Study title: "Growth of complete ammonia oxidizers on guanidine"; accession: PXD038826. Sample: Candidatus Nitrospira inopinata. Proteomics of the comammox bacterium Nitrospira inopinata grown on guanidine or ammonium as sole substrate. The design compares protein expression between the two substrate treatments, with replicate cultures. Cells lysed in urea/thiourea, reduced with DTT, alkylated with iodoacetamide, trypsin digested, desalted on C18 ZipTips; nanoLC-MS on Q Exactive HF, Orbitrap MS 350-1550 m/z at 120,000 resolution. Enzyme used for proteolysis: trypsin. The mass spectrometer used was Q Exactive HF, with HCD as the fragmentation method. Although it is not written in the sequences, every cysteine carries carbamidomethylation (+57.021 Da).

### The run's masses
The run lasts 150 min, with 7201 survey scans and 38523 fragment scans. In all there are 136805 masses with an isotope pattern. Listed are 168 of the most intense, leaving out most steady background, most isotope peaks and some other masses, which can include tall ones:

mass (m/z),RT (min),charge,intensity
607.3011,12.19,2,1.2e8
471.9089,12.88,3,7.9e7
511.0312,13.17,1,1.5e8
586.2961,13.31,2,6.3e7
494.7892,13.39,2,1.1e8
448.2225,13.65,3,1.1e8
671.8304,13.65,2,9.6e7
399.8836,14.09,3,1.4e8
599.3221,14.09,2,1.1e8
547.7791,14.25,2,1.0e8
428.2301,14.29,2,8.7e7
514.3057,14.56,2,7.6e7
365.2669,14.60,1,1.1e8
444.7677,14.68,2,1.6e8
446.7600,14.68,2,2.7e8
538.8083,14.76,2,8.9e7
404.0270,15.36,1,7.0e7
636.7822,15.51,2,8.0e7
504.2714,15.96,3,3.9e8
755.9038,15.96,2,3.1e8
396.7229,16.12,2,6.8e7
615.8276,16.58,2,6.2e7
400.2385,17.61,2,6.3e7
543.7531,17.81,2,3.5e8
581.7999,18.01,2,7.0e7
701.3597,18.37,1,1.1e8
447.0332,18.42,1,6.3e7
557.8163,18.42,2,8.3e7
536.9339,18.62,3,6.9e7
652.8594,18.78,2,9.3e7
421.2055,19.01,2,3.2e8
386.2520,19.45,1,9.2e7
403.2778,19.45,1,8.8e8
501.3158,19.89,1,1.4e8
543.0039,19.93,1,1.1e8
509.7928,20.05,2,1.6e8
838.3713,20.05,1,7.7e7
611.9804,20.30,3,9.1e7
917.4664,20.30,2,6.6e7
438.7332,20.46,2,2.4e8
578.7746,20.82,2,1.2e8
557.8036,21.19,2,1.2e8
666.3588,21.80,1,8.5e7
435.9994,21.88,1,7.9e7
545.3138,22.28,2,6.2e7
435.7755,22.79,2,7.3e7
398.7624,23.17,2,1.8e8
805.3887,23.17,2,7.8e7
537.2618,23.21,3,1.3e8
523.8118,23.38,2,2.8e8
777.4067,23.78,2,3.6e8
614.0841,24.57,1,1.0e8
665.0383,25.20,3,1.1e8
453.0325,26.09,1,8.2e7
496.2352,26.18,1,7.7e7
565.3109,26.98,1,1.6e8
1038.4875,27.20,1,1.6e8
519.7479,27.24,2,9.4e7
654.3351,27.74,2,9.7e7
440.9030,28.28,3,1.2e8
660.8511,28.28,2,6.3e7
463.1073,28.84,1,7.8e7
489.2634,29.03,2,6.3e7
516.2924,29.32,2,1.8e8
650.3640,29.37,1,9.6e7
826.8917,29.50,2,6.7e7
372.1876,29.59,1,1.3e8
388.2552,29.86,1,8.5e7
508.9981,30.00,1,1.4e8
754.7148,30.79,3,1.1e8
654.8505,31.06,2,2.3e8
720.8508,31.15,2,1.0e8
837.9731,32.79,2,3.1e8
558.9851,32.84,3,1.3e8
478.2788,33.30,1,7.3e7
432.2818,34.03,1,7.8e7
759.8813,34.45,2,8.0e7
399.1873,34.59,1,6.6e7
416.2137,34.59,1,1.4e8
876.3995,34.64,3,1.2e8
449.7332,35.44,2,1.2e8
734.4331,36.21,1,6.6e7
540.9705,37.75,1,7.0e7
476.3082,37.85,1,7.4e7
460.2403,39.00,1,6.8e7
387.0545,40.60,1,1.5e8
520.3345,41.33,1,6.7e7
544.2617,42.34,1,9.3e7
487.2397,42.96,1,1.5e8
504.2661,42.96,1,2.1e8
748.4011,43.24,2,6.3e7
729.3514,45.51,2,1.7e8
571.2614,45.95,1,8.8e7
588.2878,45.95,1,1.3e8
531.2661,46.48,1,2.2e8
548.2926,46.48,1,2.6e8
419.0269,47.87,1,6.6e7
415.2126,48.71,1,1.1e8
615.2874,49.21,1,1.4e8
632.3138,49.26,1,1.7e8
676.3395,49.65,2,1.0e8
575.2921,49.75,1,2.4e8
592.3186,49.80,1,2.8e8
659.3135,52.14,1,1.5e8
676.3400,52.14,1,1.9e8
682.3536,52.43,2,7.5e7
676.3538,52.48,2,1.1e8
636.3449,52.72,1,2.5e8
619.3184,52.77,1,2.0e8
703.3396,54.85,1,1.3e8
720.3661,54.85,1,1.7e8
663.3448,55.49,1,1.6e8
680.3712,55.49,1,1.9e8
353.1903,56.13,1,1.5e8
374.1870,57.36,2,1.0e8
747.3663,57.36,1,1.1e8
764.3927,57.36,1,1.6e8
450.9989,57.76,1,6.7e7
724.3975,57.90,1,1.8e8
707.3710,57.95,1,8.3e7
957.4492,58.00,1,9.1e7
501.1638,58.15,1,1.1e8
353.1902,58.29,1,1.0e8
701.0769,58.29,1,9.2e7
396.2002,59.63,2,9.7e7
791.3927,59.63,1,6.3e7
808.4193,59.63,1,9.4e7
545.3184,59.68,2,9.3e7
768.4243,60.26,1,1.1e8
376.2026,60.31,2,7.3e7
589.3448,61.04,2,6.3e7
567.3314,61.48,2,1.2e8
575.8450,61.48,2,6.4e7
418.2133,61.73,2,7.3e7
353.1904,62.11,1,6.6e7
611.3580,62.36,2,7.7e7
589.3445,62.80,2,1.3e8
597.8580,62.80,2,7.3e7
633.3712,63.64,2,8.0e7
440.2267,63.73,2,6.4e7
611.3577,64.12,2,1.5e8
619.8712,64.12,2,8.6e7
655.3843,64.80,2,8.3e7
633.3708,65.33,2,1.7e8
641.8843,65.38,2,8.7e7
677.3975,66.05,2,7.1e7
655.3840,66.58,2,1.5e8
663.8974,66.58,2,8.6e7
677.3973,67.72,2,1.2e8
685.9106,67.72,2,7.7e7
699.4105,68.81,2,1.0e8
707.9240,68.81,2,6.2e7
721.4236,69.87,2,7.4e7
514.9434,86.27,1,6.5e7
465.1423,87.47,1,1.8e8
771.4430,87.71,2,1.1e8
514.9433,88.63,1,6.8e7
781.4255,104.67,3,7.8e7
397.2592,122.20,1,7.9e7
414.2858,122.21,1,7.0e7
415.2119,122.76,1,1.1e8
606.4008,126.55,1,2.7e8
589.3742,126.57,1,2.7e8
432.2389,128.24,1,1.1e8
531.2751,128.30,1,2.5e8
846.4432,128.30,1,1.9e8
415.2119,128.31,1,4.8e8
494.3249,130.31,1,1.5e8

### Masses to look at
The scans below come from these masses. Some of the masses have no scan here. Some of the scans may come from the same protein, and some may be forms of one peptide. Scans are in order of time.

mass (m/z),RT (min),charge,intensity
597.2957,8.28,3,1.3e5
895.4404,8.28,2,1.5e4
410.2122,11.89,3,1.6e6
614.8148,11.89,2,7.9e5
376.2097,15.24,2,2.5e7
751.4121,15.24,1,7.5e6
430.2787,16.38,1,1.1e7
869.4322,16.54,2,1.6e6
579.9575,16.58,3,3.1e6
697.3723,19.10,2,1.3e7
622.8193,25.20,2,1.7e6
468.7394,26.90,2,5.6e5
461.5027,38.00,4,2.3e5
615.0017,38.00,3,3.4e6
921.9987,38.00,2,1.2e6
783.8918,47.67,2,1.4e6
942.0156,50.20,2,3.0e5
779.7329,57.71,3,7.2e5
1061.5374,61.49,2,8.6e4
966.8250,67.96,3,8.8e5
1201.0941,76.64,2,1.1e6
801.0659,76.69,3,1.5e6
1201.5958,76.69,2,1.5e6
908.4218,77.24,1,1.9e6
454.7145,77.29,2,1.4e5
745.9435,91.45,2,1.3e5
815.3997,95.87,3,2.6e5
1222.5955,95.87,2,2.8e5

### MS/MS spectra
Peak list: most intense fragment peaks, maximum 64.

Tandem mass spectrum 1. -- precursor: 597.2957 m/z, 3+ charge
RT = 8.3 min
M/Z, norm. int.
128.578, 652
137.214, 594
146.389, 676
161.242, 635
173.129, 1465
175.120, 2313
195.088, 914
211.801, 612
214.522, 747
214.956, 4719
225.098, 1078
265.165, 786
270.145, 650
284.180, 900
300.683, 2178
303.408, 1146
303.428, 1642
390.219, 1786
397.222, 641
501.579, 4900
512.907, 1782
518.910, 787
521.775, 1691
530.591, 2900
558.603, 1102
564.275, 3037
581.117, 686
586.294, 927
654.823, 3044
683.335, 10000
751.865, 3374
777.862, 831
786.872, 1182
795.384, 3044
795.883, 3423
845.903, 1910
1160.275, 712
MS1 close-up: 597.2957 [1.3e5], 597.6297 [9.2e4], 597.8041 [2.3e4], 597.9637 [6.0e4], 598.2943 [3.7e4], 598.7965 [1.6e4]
Interpretation: VTSHGHEQQGEAPTRR - 99%
Identified fragments: 173.13 a2 | 175.12 y1 | 195.09 int(HG) | 225.10 int(SH) | 265.17 y4(2+) | 270.15 b3-H2O | 300.68 y5(2+) | 501.58 y13(3+) | 521.78 y9(2+) | 530.59 y14(3+) | 564.28 y15(3+) | 586.29 y10(2+) | 654.82 y11(2+) | 683.34 y12(2+) | 751.87 y13(2+) | 786.87 y14-NH3(2+) | 795.38 y14(2+) | 795.88 y14(2+) iso1 | 845.90 y15(2+)

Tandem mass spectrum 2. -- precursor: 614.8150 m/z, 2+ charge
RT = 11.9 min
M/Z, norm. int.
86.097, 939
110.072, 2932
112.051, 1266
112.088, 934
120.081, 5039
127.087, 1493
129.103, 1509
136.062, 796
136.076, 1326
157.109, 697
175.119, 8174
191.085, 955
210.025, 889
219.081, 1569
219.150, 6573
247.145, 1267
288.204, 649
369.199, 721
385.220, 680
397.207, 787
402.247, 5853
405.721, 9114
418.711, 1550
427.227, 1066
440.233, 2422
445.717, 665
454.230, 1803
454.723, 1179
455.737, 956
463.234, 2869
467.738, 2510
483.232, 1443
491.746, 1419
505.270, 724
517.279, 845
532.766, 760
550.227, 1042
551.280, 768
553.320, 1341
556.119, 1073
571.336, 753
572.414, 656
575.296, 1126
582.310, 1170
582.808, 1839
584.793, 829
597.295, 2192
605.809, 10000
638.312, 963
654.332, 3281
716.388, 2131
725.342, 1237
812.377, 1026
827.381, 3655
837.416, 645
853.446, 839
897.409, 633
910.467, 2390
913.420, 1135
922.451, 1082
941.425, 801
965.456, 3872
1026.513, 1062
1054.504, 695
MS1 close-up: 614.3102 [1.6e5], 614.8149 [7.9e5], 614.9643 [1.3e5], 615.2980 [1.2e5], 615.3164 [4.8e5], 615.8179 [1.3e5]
Interpretation: FVGN(+0.98)RHDNLR - 99%
Identified fragments: 86.10 L/I immonium | 110.07 H immonium | 112.09 R-NH3 immonium | 120.08 F immonium | 157.11 y1-H2O | 175.12 y1 | 219.15 a2 | 247.15 b2 | 288.20 y2 | 385.22 y3-NH3 | 397.21 y6-NH3(2+) | 402.25 y3 | 405.72 y6(2+) | 454.23 y7-H2O(2+) | 454.72 y7-NH3(2+) | 463.23 y7(2+) | 483.23 y8-NH3(2+) | 491.75 y8(2+) | 517.28 y4 | 532.77 y9-NH3(2+) | 575.30 b5 | 605.81 prec-H2O(2+) | 654.33 y5 | 827.38 b7 | 941.43 b8 | 965.46 y8-NH3 | 1026.51 a9 | 1054.50 b9

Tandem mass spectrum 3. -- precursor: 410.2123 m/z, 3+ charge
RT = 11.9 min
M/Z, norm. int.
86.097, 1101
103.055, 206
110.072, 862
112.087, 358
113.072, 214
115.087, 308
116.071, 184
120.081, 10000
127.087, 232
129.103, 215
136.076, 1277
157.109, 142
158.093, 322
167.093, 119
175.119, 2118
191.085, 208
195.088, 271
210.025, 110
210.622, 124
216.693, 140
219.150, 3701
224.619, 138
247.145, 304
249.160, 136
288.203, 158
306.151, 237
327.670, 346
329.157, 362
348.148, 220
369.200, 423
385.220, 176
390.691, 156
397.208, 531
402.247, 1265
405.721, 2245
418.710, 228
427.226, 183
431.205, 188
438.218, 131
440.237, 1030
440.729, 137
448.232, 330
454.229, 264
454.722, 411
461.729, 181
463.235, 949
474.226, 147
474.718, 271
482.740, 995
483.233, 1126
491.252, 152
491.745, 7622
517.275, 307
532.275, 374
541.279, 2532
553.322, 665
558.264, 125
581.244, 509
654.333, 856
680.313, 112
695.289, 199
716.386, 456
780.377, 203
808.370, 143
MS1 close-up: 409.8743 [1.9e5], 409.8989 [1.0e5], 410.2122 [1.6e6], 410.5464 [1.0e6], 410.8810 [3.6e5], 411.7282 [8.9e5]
The same neutral mass as scan 2, in a different charge state and at about the same time. The peaks in common include scan 2's y1, y2, y3, y4, y5, y6(2+), y7(2+) and y8(2+).
Interpretation: FVGN(+0.98)RHDNLR - 99%
Identified fragments: 86.10 L/I immonium | 110.07 H immonium | 112.09 R-NH3 immonium | 120.08 F immonium | 157.11 y1-H2O | 158.09 y1-NH3 | 175.12 y1 | 219.15 a2 | 247.15 b2 | 288.20 y2 | 327.67 y5(2+) | 329.16 int(GN(+0.98)R) | 385.22 y3-NH3 | 397.21 y6-NH3(2+) | 402.25 y3 | 405.72 y6(2+) | 454.23 y7-H2O(2+) | 454.72 y7-NH3(2+) | 463.24 y7(2+) | 482.74 y8-H2O(2+) | 483.23 y8-NH3(2+) | 491.75 y8(2+) | 517.28 y4 | 532.28 y9-H2O(2+) | 541.28 y9(2+) | 558.26 b5-NH3 | 654.33 y5

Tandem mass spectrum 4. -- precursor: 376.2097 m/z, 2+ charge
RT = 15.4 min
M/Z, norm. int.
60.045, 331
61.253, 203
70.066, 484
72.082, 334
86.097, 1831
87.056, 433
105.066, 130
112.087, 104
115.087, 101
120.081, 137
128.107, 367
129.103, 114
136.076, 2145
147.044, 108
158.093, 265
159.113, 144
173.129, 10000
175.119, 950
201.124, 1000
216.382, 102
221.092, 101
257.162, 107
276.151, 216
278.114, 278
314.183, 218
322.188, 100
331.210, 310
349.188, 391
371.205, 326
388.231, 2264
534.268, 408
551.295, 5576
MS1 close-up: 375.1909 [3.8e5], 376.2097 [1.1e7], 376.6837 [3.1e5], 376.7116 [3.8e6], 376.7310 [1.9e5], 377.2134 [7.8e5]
Interpretation: SIYGGVR - 95%
Identified fragments: 60.05 a1 | 72.08 V immonium | 86.10 L/I immonium | 112.09 R-NH3 immonium | 136.08 Y immonium | 158.09 y1-NH3 | 173.13 a2 | 175.12 y1 | 201.12 b2 | 221.09 int(YG) | 257.16 y2-NH3 | 276.15 y5(2+) | 278.11 int(YGG) | 314.18 y3-NH3 | 331.21 y3 | 371.21 y4-NH3 | 388.23 y4 | 534.27 y5-NH3 | 551.30 y5

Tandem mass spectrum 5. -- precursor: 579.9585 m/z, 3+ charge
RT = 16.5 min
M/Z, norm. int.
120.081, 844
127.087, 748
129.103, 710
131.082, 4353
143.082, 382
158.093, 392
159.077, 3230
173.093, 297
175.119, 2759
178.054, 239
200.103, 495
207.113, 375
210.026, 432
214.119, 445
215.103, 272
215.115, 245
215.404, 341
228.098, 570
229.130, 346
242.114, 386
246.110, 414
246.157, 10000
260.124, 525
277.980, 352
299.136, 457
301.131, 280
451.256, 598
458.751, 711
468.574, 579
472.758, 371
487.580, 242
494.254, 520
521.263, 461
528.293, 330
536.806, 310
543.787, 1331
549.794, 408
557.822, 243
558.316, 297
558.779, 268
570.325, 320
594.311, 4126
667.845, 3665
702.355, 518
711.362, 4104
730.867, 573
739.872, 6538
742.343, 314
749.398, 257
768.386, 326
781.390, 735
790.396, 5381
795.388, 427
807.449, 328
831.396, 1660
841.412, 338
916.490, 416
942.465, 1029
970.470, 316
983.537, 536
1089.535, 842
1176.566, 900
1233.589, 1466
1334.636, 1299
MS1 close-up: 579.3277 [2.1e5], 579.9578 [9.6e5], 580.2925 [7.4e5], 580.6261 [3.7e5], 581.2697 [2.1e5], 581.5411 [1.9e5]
Interpretation: SATGSFTVRPQASSDAR - 99%
Identified fragments: 120.08 F immonium | 131.08 a2 | 158.09 y1-NH3 | 159.08 b2 | 173.09 int(AT) | 175.12 y1 | 200.10 int(QA) | 228.10 int(TGS-H2O) | 229.13 y2-NH3 | 242.11 b3-H2O | 246.11 int(TGS) | 246.16 y2 | 260.12 b3 | 299.14 b4-H2O | 494.25 y9(2+) | 543.79 y10(2+) | 594.31 y11(2+) | 667.85 y12(2+) | 702.36 y13-H2O(2+) | 711.36 y13(2+) | 730.87 y14-H2O(2+) | 739.87 y14(2+) | 781.39 y15-H2O(2+) | 790.40 y15(2+) | 831.40 y8 | 970.47 y9-NH3

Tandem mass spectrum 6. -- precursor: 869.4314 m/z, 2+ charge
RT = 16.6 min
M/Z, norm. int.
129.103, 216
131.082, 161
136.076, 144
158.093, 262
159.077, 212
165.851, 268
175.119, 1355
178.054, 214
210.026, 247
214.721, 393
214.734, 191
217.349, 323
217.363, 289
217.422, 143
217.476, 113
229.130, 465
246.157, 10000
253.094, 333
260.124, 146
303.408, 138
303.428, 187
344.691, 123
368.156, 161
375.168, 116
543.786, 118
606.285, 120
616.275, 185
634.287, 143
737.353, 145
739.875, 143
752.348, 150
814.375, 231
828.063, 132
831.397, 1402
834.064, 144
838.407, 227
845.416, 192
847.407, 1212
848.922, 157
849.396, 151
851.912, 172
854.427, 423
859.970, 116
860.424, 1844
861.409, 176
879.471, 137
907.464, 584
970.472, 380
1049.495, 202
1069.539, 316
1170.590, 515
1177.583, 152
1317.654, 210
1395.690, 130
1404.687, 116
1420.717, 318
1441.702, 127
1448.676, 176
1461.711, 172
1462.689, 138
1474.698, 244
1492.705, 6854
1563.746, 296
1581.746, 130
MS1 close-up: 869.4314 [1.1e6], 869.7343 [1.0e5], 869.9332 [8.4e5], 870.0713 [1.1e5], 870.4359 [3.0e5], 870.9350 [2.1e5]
The same neutral mass as scan 5, in a different charge state and at about the same time. Shared peaks include that scan's b2, b3, y1, y2, y8, y10(2+) and y14(2+).
Interpretation: SATGSFTVRPQASSDAR - 90%
Identified fragments: 131.08 a2 | 158.09 y1-NH3 | 159.08 b2 | 175.12 y1 | 229.13 y2-NH3 | 246.16 y2 | 260.12 b3 | 543.79 y10(2+) | 606.29 y6 | 634.29 b7-H2O | 739.88 y14(2+) | 814.38 y8-NH3 | 831.40 y8 | 860.42 prec-H2O(2+) | 879.47 a9 | 907.46 b9 | 970.47 y9-NH3 | 1069.54 y10-NH3 | 1170.59 y11-NH3 | 1317.65 y12-NH3 | 1404.69 y13-NH3 | 1461.71 y14-NH3 | 1474.70 b15-H2O | 1492.71 b15 | 1563.75 b16

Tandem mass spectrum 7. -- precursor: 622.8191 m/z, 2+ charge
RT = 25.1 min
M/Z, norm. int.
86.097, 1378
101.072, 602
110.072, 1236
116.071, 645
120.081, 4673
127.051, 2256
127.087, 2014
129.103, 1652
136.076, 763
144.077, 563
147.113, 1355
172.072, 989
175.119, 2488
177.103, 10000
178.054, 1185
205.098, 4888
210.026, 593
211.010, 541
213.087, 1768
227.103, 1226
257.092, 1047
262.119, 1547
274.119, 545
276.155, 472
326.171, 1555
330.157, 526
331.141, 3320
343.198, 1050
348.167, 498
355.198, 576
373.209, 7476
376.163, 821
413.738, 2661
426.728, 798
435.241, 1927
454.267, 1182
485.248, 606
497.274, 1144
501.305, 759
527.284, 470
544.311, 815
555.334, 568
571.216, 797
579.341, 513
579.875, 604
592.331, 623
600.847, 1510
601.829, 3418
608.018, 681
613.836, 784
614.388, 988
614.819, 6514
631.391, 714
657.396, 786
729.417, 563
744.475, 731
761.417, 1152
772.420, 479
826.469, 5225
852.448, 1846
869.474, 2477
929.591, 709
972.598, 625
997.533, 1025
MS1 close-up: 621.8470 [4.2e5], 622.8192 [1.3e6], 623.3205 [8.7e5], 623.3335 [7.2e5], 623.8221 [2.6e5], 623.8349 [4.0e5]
Interpretation: GFGNPDLK(+43.01)PEK - 90%
Identified fragments: 86.10 L/I immonium | 120.08 F immonium | 129.10 y1-H2O | 144.08 int(GN-CO) | 147.11 y1 | 172.07 int(GN) | 177.10 a2 | 205.10 b2 | 213.09 int(PD) | 227.10 int(PE) | 262.12 b3 | 276.16 y2 | 326.17 int(PDL) | 348.17 a4 | 355.20 y3-H2O | 373.21 y3 | 376.16 b4 | 426.73 y7-NH3(2+) | 435.24 y7(2+) | 485.25 b9(2+) | 497.27 int(PDLK(+43.01)) | 527.28 y4-NH3 | 544.31 y4 | 571.22 b6-NH3 | 657.40 y5 | 772.42 y6 | 852.45 y7-NH3 | 869.47 y7

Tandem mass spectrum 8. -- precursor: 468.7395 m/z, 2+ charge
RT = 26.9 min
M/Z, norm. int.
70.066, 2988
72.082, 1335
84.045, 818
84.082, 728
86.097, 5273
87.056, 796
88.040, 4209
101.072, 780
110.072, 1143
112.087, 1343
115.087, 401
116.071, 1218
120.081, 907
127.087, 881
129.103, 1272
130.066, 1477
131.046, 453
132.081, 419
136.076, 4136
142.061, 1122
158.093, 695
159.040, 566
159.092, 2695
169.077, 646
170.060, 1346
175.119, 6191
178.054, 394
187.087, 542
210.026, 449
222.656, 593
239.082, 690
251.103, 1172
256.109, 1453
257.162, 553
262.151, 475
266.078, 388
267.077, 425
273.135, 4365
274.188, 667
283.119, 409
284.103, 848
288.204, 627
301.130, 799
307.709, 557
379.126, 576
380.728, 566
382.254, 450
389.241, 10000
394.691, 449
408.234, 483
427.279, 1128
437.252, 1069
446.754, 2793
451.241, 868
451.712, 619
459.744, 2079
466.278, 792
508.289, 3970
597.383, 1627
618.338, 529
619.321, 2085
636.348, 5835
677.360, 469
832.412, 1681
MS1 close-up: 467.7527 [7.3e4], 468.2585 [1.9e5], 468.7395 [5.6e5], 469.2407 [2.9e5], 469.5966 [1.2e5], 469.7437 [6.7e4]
Interpretation: NWQAYVR - 99%
Identified fragments: 72.08 V immonium | 84.05 Q-NH3 immonium | 87.06 a1 | 101.07 Q immonium | 112.09 R-NH3 immonium | 136.08 Y immonium | 158.09 y1-NH3 | 159.09 W immonium | 175.12 y1 | 257.16 y2-NH3 | 273.14 a2 | 274.19 y2 | 283.12 b2-H2O | 284.10 b2-NH3 | 301.13 b2 | 437.25 y3 | 508.29 y4 | 619.32 y5-NH3 | 636.35 y5

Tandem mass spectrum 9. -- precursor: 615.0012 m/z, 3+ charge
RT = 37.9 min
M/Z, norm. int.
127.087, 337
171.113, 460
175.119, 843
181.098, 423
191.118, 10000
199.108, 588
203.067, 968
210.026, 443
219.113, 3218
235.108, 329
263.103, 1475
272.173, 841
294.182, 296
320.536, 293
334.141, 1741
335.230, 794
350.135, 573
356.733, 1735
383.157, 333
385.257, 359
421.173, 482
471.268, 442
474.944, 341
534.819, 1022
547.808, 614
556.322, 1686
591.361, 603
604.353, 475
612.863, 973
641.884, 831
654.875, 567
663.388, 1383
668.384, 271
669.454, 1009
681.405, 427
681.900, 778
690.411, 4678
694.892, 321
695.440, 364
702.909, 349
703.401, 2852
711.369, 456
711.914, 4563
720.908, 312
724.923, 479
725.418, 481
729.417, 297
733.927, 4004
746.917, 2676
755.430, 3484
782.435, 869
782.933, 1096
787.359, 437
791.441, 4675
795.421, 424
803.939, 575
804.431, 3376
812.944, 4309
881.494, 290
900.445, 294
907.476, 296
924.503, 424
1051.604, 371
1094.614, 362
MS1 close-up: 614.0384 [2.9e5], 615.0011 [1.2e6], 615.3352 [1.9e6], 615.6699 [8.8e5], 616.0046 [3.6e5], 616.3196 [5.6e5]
Interpretation: AFDSPTLGLGGDK(+43.01)RLPR - 70% or anything else - 30%
Identified fragments: 171.11 int(LG) | 175.12 y1 | 181.10 int(PT-H2O) | 191.12 a2 | 199.11 int(PT) | 203.07 int(DS) | 219.11 b2 | 235.11 int(FD-CO) | 263.10 int(FD) | 272.17 y2 | 334.14 b3 | 350.14 int(FDS) | 356.73 y5(2+) | 385.26 y3 | 421.17 b4 | 471.27 y8(2+) | 547.81 y10-NH3(2+) | 556.32 y10(2+) | 604.35 y11-NH3(2+) | 612.86 y11(2+) | 654.88 y12-NH3(2+) | 663.39 y12(2+) | 695.44 y5-NH3 | 702.91 y13-H2O(2+) | 703.40 y13-NH3(2+) | 711.91 y13(2+) | 746.92 y14-NH3(2+) | 755.43 y14(2+) | 803.94 y15-H2O(2+) | 804.43 y15-NH3(2+) | 812.94 y15(2+) | 924.50 y8-NH3 | 1094.61 y10-NH3

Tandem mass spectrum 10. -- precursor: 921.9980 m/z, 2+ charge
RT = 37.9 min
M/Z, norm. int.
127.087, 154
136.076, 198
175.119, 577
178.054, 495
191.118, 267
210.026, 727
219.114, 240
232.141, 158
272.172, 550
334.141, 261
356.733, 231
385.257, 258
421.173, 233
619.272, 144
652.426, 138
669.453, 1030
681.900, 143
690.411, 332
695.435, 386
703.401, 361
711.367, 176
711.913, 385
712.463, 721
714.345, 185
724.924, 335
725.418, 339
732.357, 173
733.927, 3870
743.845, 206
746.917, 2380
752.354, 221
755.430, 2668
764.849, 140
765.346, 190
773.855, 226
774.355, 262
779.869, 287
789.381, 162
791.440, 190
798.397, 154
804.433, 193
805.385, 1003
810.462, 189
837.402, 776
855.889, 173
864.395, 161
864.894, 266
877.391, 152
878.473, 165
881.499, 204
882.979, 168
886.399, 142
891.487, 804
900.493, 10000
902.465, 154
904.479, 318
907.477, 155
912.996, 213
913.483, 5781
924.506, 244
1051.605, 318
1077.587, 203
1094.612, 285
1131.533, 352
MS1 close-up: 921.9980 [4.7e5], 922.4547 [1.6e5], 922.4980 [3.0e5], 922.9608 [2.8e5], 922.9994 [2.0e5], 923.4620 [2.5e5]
Interpretation: AFDSPTLGLGGDK(+43.01)RLPR - 90%
Identified fragments: 175.12 y1 | 191.12 a2 | 219.11 b2 | 272.17 y2 | 334.14 b3 | 385.26 y3 | 421.17 b4 | 619.27 b6 | 695.44 y5-NH3 | 703.40 y13-NH3(2+) | 711.91 y13(2+) | 712.46 y5 | 714.35 b7-H2O | 732.36 b7 | 746.92 y14-NH3(2+) | 755.43 y14(2+) | 789.38 b8 | 804.43 y15-NH3(2+) | 810.46 y6-NH3 | 902.47 b9 | 913.00 prec-H2O(2+) | 913.48 prec-NH3(2+) | 924.51 y8-NH3 | 1094.61 y10-NH3 | 1131.53 b12

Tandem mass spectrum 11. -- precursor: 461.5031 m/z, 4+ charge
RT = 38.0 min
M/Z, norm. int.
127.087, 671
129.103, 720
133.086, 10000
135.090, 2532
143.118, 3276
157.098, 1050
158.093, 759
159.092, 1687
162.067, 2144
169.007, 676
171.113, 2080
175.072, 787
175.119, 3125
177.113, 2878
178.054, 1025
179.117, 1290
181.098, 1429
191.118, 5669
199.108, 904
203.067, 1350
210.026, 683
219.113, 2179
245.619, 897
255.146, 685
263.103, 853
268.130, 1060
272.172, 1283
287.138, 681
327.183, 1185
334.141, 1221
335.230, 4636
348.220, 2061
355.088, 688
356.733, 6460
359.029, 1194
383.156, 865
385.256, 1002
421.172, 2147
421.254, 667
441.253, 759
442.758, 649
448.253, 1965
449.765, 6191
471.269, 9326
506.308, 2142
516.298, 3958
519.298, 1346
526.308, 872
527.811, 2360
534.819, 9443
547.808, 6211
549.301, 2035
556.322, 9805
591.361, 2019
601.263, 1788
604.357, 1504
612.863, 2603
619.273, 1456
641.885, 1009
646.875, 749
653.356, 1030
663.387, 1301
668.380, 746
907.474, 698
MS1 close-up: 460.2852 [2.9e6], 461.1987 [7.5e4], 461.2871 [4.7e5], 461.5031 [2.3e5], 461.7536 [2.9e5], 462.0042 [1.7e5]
Same neutral mass as scan 10, in a different charge state and at about the same time. Recurring here: that scan's b2, b3, b4, b6, y1, y2 and y3.
Interpretation: AFDSPTLGLGGDK(+43.01)RLPR - 85% or anything else - 15%
Identified fragments: 143.12 int(LG-CO) | 158.09 y1-NH3 | 171.11 int(LG) | 175.07 int(DS-CO) | 175.12 y1 | 181.10 int(PT-H2O) | 191.12 a2 | 199.11 int(PT) | 203.07 int(DS) | 219.11 b2 | 255.15 y2-NH3 | 263.10 int(FD) | 272.17 y2 | 287.14 int(DK(+43.01)) | 334.14 b3 | 348.22 y5-NH3(2+) | 356.73 y5(2+) | 385.26 y3 | 421.17 b4 | 442.76 y7(2+) | 471.27 y8(2+) | 519.30 y9-NH3(2+) | 527.81 y9(2+) | 547.81 y10-NH3(2+) | 556.32 y10(2+) | 601.26 b6-H2O | 612.86 y11(2+) | 619.27 b6 | 663.39 y12(2+)

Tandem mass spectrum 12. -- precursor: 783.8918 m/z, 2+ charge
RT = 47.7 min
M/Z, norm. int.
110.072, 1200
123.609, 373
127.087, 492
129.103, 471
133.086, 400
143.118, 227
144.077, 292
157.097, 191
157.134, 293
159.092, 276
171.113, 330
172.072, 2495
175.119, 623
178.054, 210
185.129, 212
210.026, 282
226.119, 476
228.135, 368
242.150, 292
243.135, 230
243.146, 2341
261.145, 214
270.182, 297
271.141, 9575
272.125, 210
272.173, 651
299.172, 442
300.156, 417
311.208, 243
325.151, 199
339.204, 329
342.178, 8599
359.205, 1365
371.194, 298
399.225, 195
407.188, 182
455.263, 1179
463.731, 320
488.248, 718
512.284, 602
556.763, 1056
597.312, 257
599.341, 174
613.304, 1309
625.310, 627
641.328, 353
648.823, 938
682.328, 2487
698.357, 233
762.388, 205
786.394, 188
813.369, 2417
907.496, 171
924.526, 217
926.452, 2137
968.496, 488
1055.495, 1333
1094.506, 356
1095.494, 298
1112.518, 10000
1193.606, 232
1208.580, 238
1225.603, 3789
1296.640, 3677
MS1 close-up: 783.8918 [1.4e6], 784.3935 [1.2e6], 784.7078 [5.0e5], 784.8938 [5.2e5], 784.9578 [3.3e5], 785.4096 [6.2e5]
Interpretation: (+43.01)-GAVAIGELMGHESPR - 85% or anything else - 15%
Identified fragments: 110.07 H immonium | 143.12 int(AV-CO) | 144.08 a2 | 157.13 int(AI-CO) | 171.11 int(AV) | 172.07 b2 | 175.12 y1 | 185.13 int(AI) | 242.15 int(AVA) | 243.14 int(EL) | 243.15 a3 | 271.14 b3 | 272.17 y2 | 300.16 int(IGE) | 342.18 b4 | 359.21 y3 | 371.19 int(AIGE) | 407.19 y7(2+) | 455.26 b5 | 463.73 y8(2+) | 488.25 y4 | 512.28 b6 | 556.76 y10(2+) | 613.30 y11(2+) | 625.31 y5 | 641.33 b7 | 648.82 y12(2+) | 682.33 y6 | 698.36 y13(2+) | 813.37 y7 | 926.45 y8 | 1055.50 y9 | 1094.51 y10-H2O | 1095.49 y10-NH3 | 1112.52 y10 | 1208.58 b12 | 1225.60 y11 | 1296.64 y12

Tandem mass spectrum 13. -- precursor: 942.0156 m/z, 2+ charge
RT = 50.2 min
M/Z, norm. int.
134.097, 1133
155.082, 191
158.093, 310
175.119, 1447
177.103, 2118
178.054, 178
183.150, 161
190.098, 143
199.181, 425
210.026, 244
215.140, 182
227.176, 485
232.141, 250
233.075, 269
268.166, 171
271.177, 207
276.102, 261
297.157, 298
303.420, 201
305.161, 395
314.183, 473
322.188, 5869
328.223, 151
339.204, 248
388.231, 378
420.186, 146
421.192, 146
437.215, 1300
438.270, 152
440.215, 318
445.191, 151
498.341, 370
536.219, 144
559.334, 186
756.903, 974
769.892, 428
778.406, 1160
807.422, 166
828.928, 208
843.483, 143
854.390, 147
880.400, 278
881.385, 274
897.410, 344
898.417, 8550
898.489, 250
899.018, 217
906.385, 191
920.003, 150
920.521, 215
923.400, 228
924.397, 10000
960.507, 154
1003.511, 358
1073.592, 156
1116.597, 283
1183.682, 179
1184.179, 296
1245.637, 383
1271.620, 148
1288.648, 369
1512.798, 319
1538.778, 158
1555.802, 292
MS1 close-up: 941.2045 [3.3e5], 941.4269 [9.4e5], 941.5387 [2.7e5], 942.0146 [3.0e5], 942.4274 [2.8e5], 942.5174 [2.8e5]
Interpretation: LITPGLGDLCANVK(+43.01)GVGR - 90%
Identified fragments: 158.09 y1-NH3 | 175.12 y1 | 199.18 a2 | 227.18 b2 | 232.14 y2 | 314.18 y3-NH3 | 328.22 b3 | 388.23 y4 | 559.33 y5 | 769.89 y15-NH3(2+) | 778.41 y15(2+) | 828.93 y16(2+) | 843.48 y8 | 1003.51 y9 | 1116.60 y10 | 1271.62 y12-NH3 | 1288.65 y12 | 1538.78 y15-NH3 | 1555.80 y15

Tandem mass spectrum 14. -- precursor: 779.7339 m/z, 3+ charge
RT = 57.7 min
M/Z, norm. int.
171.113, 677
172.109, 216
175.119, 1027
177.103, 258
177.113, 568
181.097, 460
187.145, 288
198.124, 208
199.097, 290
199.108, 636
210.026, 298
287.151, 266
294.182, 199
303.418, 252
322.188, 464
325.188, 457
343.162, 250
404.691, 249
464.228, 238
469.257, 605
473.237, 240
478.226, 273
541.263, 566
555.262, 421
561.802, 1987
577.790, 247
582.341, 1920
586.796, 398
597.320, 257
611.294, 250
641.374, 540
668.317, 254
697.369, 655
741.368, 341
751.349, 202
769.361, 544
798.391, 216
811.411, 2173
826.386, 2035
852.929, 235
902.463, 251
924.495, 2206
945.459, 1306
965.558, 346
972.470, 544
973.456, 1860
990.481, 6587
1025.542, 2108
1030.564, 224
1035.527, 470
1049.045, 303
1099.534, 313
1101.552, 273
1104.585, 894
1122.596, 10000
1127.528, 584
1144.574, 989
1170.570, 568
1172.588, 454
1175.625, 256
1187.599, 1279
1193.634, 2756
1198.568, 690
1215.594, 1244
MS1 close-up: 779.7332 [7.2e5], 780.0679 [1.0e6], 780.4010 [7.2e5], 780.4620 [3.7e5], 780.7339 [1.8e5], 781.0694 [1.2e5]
Interpretation: FRGSYGTGFK(+43.01)APTLNDLFFR - 90%
Identified fragments: 171.11 int(PT-CO) | 175.12 y1 | 181.10 int(PT-H2O) | 199.11 int(PT) | 287.15 b2-NH3 | 322.19 y2 | 343.16 int(LND) | 404.69 b8-H2O(2+) | 464.23 int(RGSY) | 469.26 y3 | 478.23 b9-H2O(2+) | 541.26 int(PTLND) | 561.80 y9(2+) | 582.34 y4 | 597.32 y10(2+) | 611.29 b5 | 668.32 b6 | 697.37 y5 | 741.37 a7 | 751.35 b7-H2O | 769.36 b7 | 798.39 a8 | 811.41 y6 | 826.39 b8 | 924.50 y7 | 945.46 a9 | 973.46 b9 | 1025.54 y8 | 1104.59 y9-H2O | 1122.60 y9 | 1127.53 b10-NH3 | 1175.63 y10-H2O | 1187.60 a11 | 1193.63 y10 | 1198.57 b11-NH3 | 1215.59 b11

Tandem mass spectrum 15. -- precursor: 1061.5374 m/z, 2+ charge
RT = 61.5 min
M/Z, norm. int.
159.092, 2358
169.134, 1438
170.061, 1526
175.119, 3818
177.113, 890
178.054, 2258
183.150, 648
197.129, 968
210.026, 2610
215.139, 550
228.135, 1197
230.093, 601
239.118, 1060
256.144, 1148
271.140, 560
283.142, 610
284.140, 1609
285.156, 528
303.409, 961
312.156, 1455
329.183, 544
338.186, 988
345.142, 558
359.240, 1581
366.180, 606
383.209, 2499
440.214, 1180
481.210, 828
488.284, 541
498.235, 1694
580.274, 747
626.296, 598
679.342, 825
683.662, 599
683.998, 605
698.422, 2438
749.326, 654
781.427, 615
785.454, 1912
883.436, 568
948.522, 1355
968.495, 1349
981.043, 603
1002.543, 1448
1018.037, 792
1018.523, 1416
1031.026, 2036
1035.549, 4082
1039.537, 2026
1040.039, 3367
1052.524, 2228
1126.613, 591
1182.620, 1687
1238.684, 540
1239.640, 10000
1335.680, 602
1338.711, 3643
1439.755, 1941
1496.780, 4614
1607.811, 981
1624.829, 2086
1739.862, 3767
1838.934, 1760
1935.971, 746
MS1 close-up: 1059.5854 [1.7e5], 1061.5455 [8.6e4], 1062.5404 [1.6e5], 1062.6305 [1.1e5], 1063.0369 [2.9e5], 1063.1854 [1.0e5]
Interpretation: WPVDQGTVGFSYSPIEALR - 99%
Identified fragments: 159.09 W immonium | 169.13 int(PV-CO) | 175.12 y1 | 197.13 int(PV) | 256.14 a2 | 284.14 b2 | 312.16 int(PVD) | 359.24 y3 | 383.21 b3 | 440.21 int(PVDQ) | 488.28 y4 | 498.24 b4 | 626.30 b5 | 698.42 y6 | 785.45 y7 | 883.44 b8 | 948.52 y8 | 968.50 y18(2+) | 1018.52 y9-NH3 | 1035.55 y9 | 1052.52 prec-H2O(2+) | 1182.62 y10 | 1239.64 y11 | 1338.71 y12 | 1439.76 y13 | 1496.78 y14 | 1607.81 y15-NH3 | 1624.83 y15 | 1739.86 y16 | 1838.93 y17 | 1935.97 y18

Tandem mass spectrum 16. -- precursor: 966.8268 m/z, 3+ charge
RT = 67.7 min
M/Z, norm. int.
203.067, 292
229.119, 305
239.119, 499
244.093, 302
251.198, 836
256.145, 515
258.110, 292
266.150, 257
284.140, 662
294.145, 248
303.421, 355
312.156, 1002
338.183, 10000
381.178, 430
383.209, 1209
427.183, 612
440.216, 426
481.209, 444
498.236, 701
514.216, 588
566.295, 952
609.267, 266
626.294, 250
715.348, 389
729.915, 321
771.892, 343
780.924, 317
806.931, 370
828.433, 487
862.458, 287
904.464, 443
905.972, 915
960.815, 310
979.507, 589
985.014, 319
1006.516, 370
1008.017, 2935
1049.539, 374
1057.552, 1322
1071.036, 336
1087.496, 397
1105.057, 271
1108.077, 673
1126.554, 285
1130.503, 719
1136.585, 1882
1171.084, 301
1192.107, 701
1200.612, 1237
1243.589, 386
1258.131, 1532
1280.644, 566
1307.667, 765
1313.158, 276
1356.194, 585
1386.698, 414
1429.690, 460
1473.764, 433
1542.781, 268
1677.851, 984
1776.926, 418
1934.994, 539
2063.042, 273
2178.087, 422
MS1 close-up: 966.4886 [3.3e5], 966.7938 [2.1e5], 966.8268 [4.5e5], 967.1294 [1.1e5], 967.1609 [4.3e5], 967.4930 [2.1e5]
Interpretation: WPVDQGTVGFSYSPIEALRLDIDYR isolated at M+1 - 99%
Identified fragments: 229.12 int(LD) | 244.09 int(DQ) | 256.15 a2 | 284.14 b2 | 312.16 int(PVD) | 338.18 y2 | 383.21 b3 | 440.22 int(PVDQ) | 498.24 b4 | 566.30 y4 | 609.27 b5-NH3 | 626.29 b5 | 780.92 y13(2+) | 862.46 y14(2+) | 904.46 y24(3+) | 905.97 y15(2+) | 960.82 prec-NH3(3+) | 979.51 y16(2+) | 1008.02 y17(2+) | 1057.55 y18(2+) | 1108.08 y19(2+) | 1136.59 y20(2+) | 1192.11 y21-NH3(2+) | 1200.61 y21(2+) | 1258.13 y22(2+) | 1280.64 b23(2+) | 1307.67 y23(2+) | 1356.19 y24(2+)

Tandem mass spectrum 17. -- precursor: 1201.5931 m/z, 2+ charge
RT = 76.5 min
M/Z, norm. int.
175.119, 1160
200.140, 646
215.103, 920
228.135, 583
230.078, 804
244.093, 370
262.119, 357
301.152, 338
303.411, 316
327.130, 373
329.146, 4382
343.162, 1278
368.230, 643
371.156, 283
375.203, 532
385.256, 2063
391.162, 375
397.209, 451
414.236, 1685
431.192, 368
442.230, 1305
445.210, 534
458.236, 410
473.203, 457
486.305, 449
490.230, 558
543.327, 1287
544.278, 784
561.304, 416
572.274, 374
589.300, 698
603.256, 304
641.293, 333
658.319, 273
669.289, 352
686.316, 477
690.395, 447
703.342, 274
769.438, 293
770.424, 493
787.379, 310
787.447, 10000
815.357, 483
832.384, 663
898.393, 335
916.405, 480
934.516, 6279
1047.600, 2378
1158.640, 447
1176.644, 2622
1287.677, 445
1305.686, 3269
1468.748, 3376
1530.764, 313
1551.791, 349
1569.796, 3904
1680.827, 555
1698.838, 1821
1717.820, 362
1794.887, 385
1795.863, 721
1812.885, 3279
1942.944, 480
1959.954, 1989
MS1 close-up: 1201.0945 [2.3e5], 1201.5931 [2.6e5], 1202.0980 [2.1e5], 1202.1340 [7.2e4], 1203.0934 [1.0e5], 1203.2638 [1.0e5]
Interpretation: VDNLFNETYEEIFPFGTPIR isolated at M+1 - 99%
Identified fragments: 175.12 y1 | 200.14 int(NL-CO) | 215.10 b2 | 228.14 int(NL) | 230.08 int(DN) | 244.09 int(NE) | 262.12 int(FN) | 301.15 a3 | 329.15 b3 | 343.16 int(DNL) | 368.23 y3-NH3 | 375.20 int(NLF) | 385.26 y3 | 391.16 int(FNE) | 414.24 a4 | 442.23 b4 | 486.31 y4 | 490.23 int(DNLF) | 543.33 y5 | 561.30 a5 | 572.27 b5-NH3 | 589.30 b5 | 686.32 b6-NH3 | 690.40 y6 | 703.34 b6 | 769.44 y7-H2O | 770.42 y7-NH3 | 787.45 y7 | 815.36 b7-NH3 | 832.38 b7 | 916.41 b8-NH3 | 934.52 y8 | 1047.60 y9 | 1158.64 y10-H2O | 1176.64 y10 | 1287.68 y11-H2O | 1305.69 y11 | 1468.75 y12 | 1551.79 y13-H2O | 1569.80 y13 | 1680.83 y14-H2O | 1698.84 y14 | 1794.89 y15-H2O | 1795.86 y15-NH3 | 1812.89 y15 | 1959.95 y16

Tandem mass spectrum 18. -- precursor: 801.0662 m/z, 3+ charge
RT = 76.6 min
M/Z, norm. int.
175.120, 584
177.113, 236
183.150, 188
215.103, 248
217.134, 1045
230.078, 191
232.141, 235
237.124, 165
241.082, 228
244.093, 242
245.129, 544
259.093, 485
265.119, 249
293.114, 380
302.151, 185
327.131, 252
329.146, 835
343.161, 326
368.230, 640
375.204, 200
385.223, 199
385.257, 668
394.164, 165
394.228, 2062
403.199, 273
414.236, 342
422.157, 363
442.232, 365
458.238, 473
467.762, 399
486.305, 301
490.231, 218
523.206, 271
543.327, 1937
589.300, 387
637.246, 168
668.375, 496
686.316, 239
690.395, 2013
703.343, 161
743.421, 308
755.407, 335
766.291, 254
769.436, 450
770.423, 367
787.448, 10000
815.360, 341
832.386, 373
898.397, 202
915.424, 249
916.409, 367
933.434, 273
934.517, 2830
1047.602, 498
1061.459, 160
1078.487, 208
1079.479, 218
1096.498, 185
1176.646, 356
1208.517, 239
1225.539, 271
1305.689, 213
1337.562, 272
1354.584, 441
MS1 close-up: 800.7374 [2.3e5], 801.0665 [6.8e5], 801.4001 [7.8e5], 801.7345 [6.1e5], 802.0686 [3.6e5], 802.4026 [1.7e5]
Interpretation: VDNLFNETYEEIFPFGTPIR - 99%
Identified fragments: 175.12 y1 | 215.10 b2 | 217.13 int(FP-CO) | 230.08 int(DN) | 237.12 int(TY-CO) | 241.08 int(EE-H2O) | 244.09 int(NE) | 245.13 int(FP) | 259.09 int(EE) | 265.12 int(TY) | 293.11 int(YE) | 302.15 int(PFG) | 329.15 b3 | 343.16 int(DNL) | 368.23 y3-NH3 | 375.20 int(NLF) | 385.22 y7-H2O(2+) | 385.26 y3 | 394.16 int(ETY) | 394.23 y7(2+) | 403.20 int(PFGT) | 414.24 a4 | 422.16 int(YEE) | 442.23 b4 | 467.76 y8(2+) | 486.31 y4 | 490.23 int(DNLF) | 523.21 int(ETYE) | 543.33 y5 | 589.30 b5 | 686.32 b6-NH3 | 690.40 y6 | 703.34 b6 | 769.44 y7-H2O | 770.42 y7-NH3 | 787.45 y7 | 815.36 b7-NH3 | 832.39 b7 | 915.42 b8-H2O | 916.41 b8-NH3 | 933.43 b8 | 934.52 y8 | 1047.60 y9 | 1078.49 b9-H2O | 1079.48 b9-NH3 | 1096.50 b9 | 1176.65 y10 | 1208.52 b10-NH3 | 1225.54 b10 | 1305.69 y11 | 1337.56 b11-NH3 | 1354.58 b11

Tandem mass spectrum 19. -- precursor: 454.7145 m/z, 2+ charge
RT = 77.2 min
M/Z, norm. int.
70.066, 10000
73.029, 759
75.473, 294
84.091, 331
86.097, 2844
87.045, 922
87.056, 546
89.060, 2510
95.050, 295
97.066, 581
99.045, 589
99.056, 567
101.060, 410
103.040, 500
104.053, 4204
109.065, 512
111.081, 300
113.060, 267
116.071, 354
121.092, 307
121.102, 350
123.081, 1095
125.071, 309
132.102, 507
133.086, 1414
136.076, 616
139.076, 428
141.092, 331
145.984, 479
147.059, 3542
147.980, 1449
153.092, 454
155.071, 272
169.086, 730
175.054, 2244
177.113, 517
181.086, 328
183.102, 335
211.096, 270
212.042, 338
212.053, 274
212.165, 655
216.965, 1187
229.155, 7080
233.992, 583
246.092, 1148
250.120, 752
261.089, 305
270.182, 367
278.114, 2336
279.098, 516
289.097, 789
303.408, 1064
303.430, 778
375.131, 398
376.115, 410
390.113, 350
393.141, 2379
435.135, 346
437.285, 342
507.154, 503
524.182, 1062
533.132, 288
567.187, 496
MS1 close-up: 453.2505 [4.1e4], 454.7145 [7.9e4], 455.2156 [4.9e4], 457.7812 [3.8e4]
Interpretation: (+43.01)-MNYDLPL - 90%
Identified fragments: 70.07 P immonium | 86.10 L/I immonium | 87.06 N immonium | 104.05 M immonium | 132.10 y1 | 136.08 Y immonium | 147.06 a1 | 175.05 b1 | 229.16 y2 | 250.12 int(NY-CO) | 278.11 int(NY) | 279.10 int(YD) | 289.10 b2 | 393.14 int(NYD) | 435.14 b3-NH3 | 567.19 b4

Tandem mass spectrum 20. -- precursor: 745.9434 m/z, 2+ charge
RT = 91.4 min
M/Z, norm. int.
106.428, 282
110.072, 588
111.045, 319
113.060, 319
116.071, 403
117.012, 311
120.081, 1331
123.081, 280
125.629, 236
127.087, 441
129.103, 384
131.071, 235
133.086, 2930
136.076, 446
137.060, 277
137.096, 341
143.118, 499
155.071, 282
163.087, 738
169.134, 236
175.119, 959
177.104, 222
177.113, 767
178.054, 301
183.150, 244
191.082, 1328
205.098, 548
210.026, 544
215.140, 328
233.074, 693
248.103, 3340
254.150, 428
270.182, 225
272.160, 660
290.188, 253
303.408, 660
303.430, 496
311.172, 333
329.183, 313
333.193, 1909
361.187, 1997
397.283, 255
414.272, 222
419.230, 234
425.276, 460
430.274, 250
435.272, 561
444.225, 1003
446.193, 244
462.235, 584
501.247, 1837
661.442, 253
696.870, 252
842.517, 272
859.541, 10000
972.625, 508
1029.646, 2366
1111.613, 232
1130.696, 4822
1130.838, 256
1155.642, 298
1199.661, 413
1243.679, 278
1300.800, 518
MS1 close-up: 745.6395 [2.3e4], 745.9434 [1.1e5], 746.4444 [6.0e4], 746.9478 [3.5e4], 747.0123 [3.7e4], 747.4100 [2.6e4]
Interpretation: (+43.01)-FGITGIPTLILFR - 90%
Identified fragments: 120.08 F immonium | 163.09 a1 | 175.12 y1 | 191.08 b1 | 215.14 int(IT) | 248.10 b2 | 254.15 int(GIT-H2O) | 272.16 int(GIT) | 329.18 int(GITG) | 333.19 a3 | 361.19 b3 | 425.28 int(IPTL) | 430.27 y7(2+) | 435.27 y3 | 444.23 b4-H2O | 462.24 b4 | 501.25 b5-H2O | 661.44 y5 | 842.52 y7-NH3 | 859.54 y7 | 972.63 y8 | 1029.65 y9 | 1130.70 y10 | 1300.80 y12

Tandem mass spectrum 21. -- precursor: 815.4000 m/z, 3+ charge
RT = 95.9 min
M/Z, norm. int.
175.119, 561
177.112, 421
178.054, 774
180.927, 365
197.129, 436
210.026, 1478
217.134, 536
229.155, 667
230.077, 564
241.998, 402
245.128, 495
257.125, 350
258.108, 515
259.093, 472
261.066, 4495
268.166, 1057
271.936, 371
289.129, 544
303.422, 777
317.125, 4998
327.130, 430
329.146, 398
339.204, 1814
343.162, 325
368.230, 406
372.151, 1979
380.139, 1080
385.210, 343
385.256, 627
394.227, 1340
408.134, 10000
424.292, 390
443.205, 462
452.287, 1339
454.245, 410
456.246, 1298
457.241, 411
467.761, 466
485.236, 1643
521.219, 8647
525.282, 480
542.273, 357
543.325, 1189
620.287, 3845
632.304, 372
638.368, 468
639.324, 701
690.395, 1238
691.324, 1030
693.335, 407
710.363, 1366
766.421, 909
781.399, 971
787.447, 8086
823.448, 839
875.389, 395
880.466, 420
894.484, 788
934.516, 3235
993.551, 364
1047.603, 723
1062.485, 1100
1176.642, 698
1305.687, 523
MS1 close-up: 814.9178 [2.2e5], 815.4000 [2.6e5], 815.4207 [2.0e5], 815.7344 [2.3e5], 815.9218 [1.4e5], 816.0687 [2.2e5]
Relative to scan 18, this peptide measures about 43.00 Da heavier. Shared peaks include that scan's y6, y7, y7(2+), y8, y8(2+), y9, y10 and y11. Shifted by that mass: that scan's b2 to 258.11, b3 to 372.15, b4 to 485.24, b5 to 632.30, b7 to 875.39.
Interpretation: (+43.01)-VDNLFNETYEEIFPFGTPIR - 85% or anything else - 15%
Identified fragments: 175.12 y1 | 258.11 b2 | 343.16 int(DNL) | 368.23 y3-NH3 | 372.15 b3 | 385.26 y3 | 394.23 y7(2+) | 457.24 a4 | 467.76 y8(2+) | 485.24 b4 | 543.33 y5 | 632.30 b5 | 690.40 y6 | 787.45 y7 | 875.39 b7 | 934.52 y8 | 1047.60 y9 | 1176.64 y10 | 1305.69 y11

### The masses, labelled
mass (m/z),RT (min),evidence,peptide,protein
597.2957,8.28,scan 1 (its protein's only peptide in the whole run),VTSHGHEQQGEAPTRR,Polynucleotide adenylyltransferase region (A0A0S4KNU0) (rests on one peptide)
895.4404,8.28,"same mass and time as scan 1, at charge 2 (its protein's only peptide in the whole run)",VTSHGHEQQGEAPTRR,Polynucleotide adenylyltransferase region (A0A0S4KNU0) (rests on one peptide)
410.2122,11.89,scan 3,FVGN(+0.98)RHDNLR,Putative Vitamin B12 transporter BtuB (A0A0S4L0I7)
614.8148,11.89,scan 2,FVGN(+0.98)RHDNLR,Putative Vitamin B12 transporter BtuB (A0A0S4L0I7)
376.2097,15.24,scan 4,SIYGGVR,Putative Vitamin B12 transporter BtuB (A0A0S4L0I7)
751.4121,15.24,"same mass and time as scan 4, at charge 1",SIYGGVR,Putative Vitamin B12 transporter BtuB (A0A0S4L0I7)
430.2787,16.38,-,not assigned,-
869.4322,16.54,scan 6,SATGSFTVRPQASSDAR,2-dehydropantoate 2-reductase (A0A0S4KV73)
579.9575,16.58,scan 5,SATGSFTVRPQASSDAR,2-dehydropantoate 2-reductase (A0A0S4KV73)
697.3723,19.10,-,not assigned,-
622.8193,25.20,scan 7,GFGNPDLK(+43.01)PEK,Putative Vitamin B12 transporter BtuB (A0A0S4L0I7)
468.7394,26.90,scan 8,NWQAYVR,Putative Vitamin B12 transporter BtuB (A0A0S4L0I7)
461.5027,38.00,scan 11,AFDSPTLGLGGDK(+43.01)RLPR,Putative Vitamin B12 transporter BtuB (A0A0S4L0I7)
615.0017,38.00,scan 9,AFDSPTLGLGGDK(+43.01)RLPR (uncertain),"Putative Vitamin B12 transporter BtuB (A0A0S4L0I7), if the peptide is right"
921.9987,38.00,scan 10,AFDSPTLGLGGDK(+43.01)RLPR,Putative Vitamin B12 transporter BtuB (A0A0S4L0I7)
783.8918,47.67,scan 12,(+43.01)-GAVAIGELMGHESPR,2-dehydropantoate 2-reductase (A0A0S4KV73)
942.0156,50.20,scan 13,LITPGLGDLCANVK(+43.01)GVGR,2-dehydropantoate 2-reductase (A0A0S4KV73)
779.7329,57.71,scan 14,FRGSYGTGFK(+43.01)APTLNDLFFR,Putative Vitamin B12 transporter BtuB (A0A0S4L0I7)
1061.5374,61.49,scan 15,WPVDQGTVGFSYSPIEALR,Putative Vitamin B12 transporter BtuB (A0A0S4L0I7)
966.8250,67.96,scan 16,WPVDQGTVGFSYSPIEALRLDIDYR isolated at M+1,Putative Vitamin B12 transporter BtuB (A0A0S4L0I7)
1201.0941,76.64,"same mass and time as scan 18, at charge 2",VDNLFNETYEEIFPFGTPIR,Putative Vitamin B12 transporter BtuB (A0A0S4L0I7)
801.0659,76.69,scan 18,VDNLFNETYEEIFPFGTPIR,Putative Vitamin B12 transporter BtuB (A0A0S4L0I7)
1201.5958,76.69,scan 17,VDNLFNETYEEIFPFGTPIR isolated at M+1,Putative Vitamin B12 transporter BtuB (A0A0S4L0I7)
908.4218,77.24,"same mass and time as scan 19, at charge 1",(+43.01)-MNYDLPL,Putative Vitamin B12 transporter BtuB (A0A0S4L0I7)
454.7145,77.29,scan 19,(+43.01)-MNYDLPL,Putative Vitamin B12 transporter BtuB (A0A0S4L0I7)
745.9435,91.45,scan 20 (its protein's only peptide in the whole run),(+43.01)-FGITGIPTLILFR,trxC (rests on one peptide)
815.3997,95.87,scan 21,(+43.01)-VDNLFNETYEEIFPFGTPIR,Putative Vitamin B12 transporter BtuB (A0A0S4L0I7)
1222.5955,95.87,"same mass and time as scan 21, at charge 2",(+43.01)-VDNLFNETYEEIFPFGTPIR,Putative Vitamin B12 transporter BtuB (A0A0S4L0I7)

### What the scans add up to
- Scans 2, 3, 4, 7, 8, 10, 11, 14, 15, 16, 17, 18, 19 and 21: 10 peptides of Putative Vitamin B12 transporter BtuB (NITINOP_2550, A0A0S4L0I7, Candidatus Nitrospira). These scans cover residues 449-479, 565-616 and 640-680 of its 680 residues. Scan 9 may belong here too.
- Scans 5, 6, 12 and 13: 3 peptides of 2-dehydropantoate 2-reductase (NITINOP_2723, A0A0S4KV73, Candidatus Nitrospira). These scans cover residues 48-64, 143-157 and 411-428 of its 454 residues.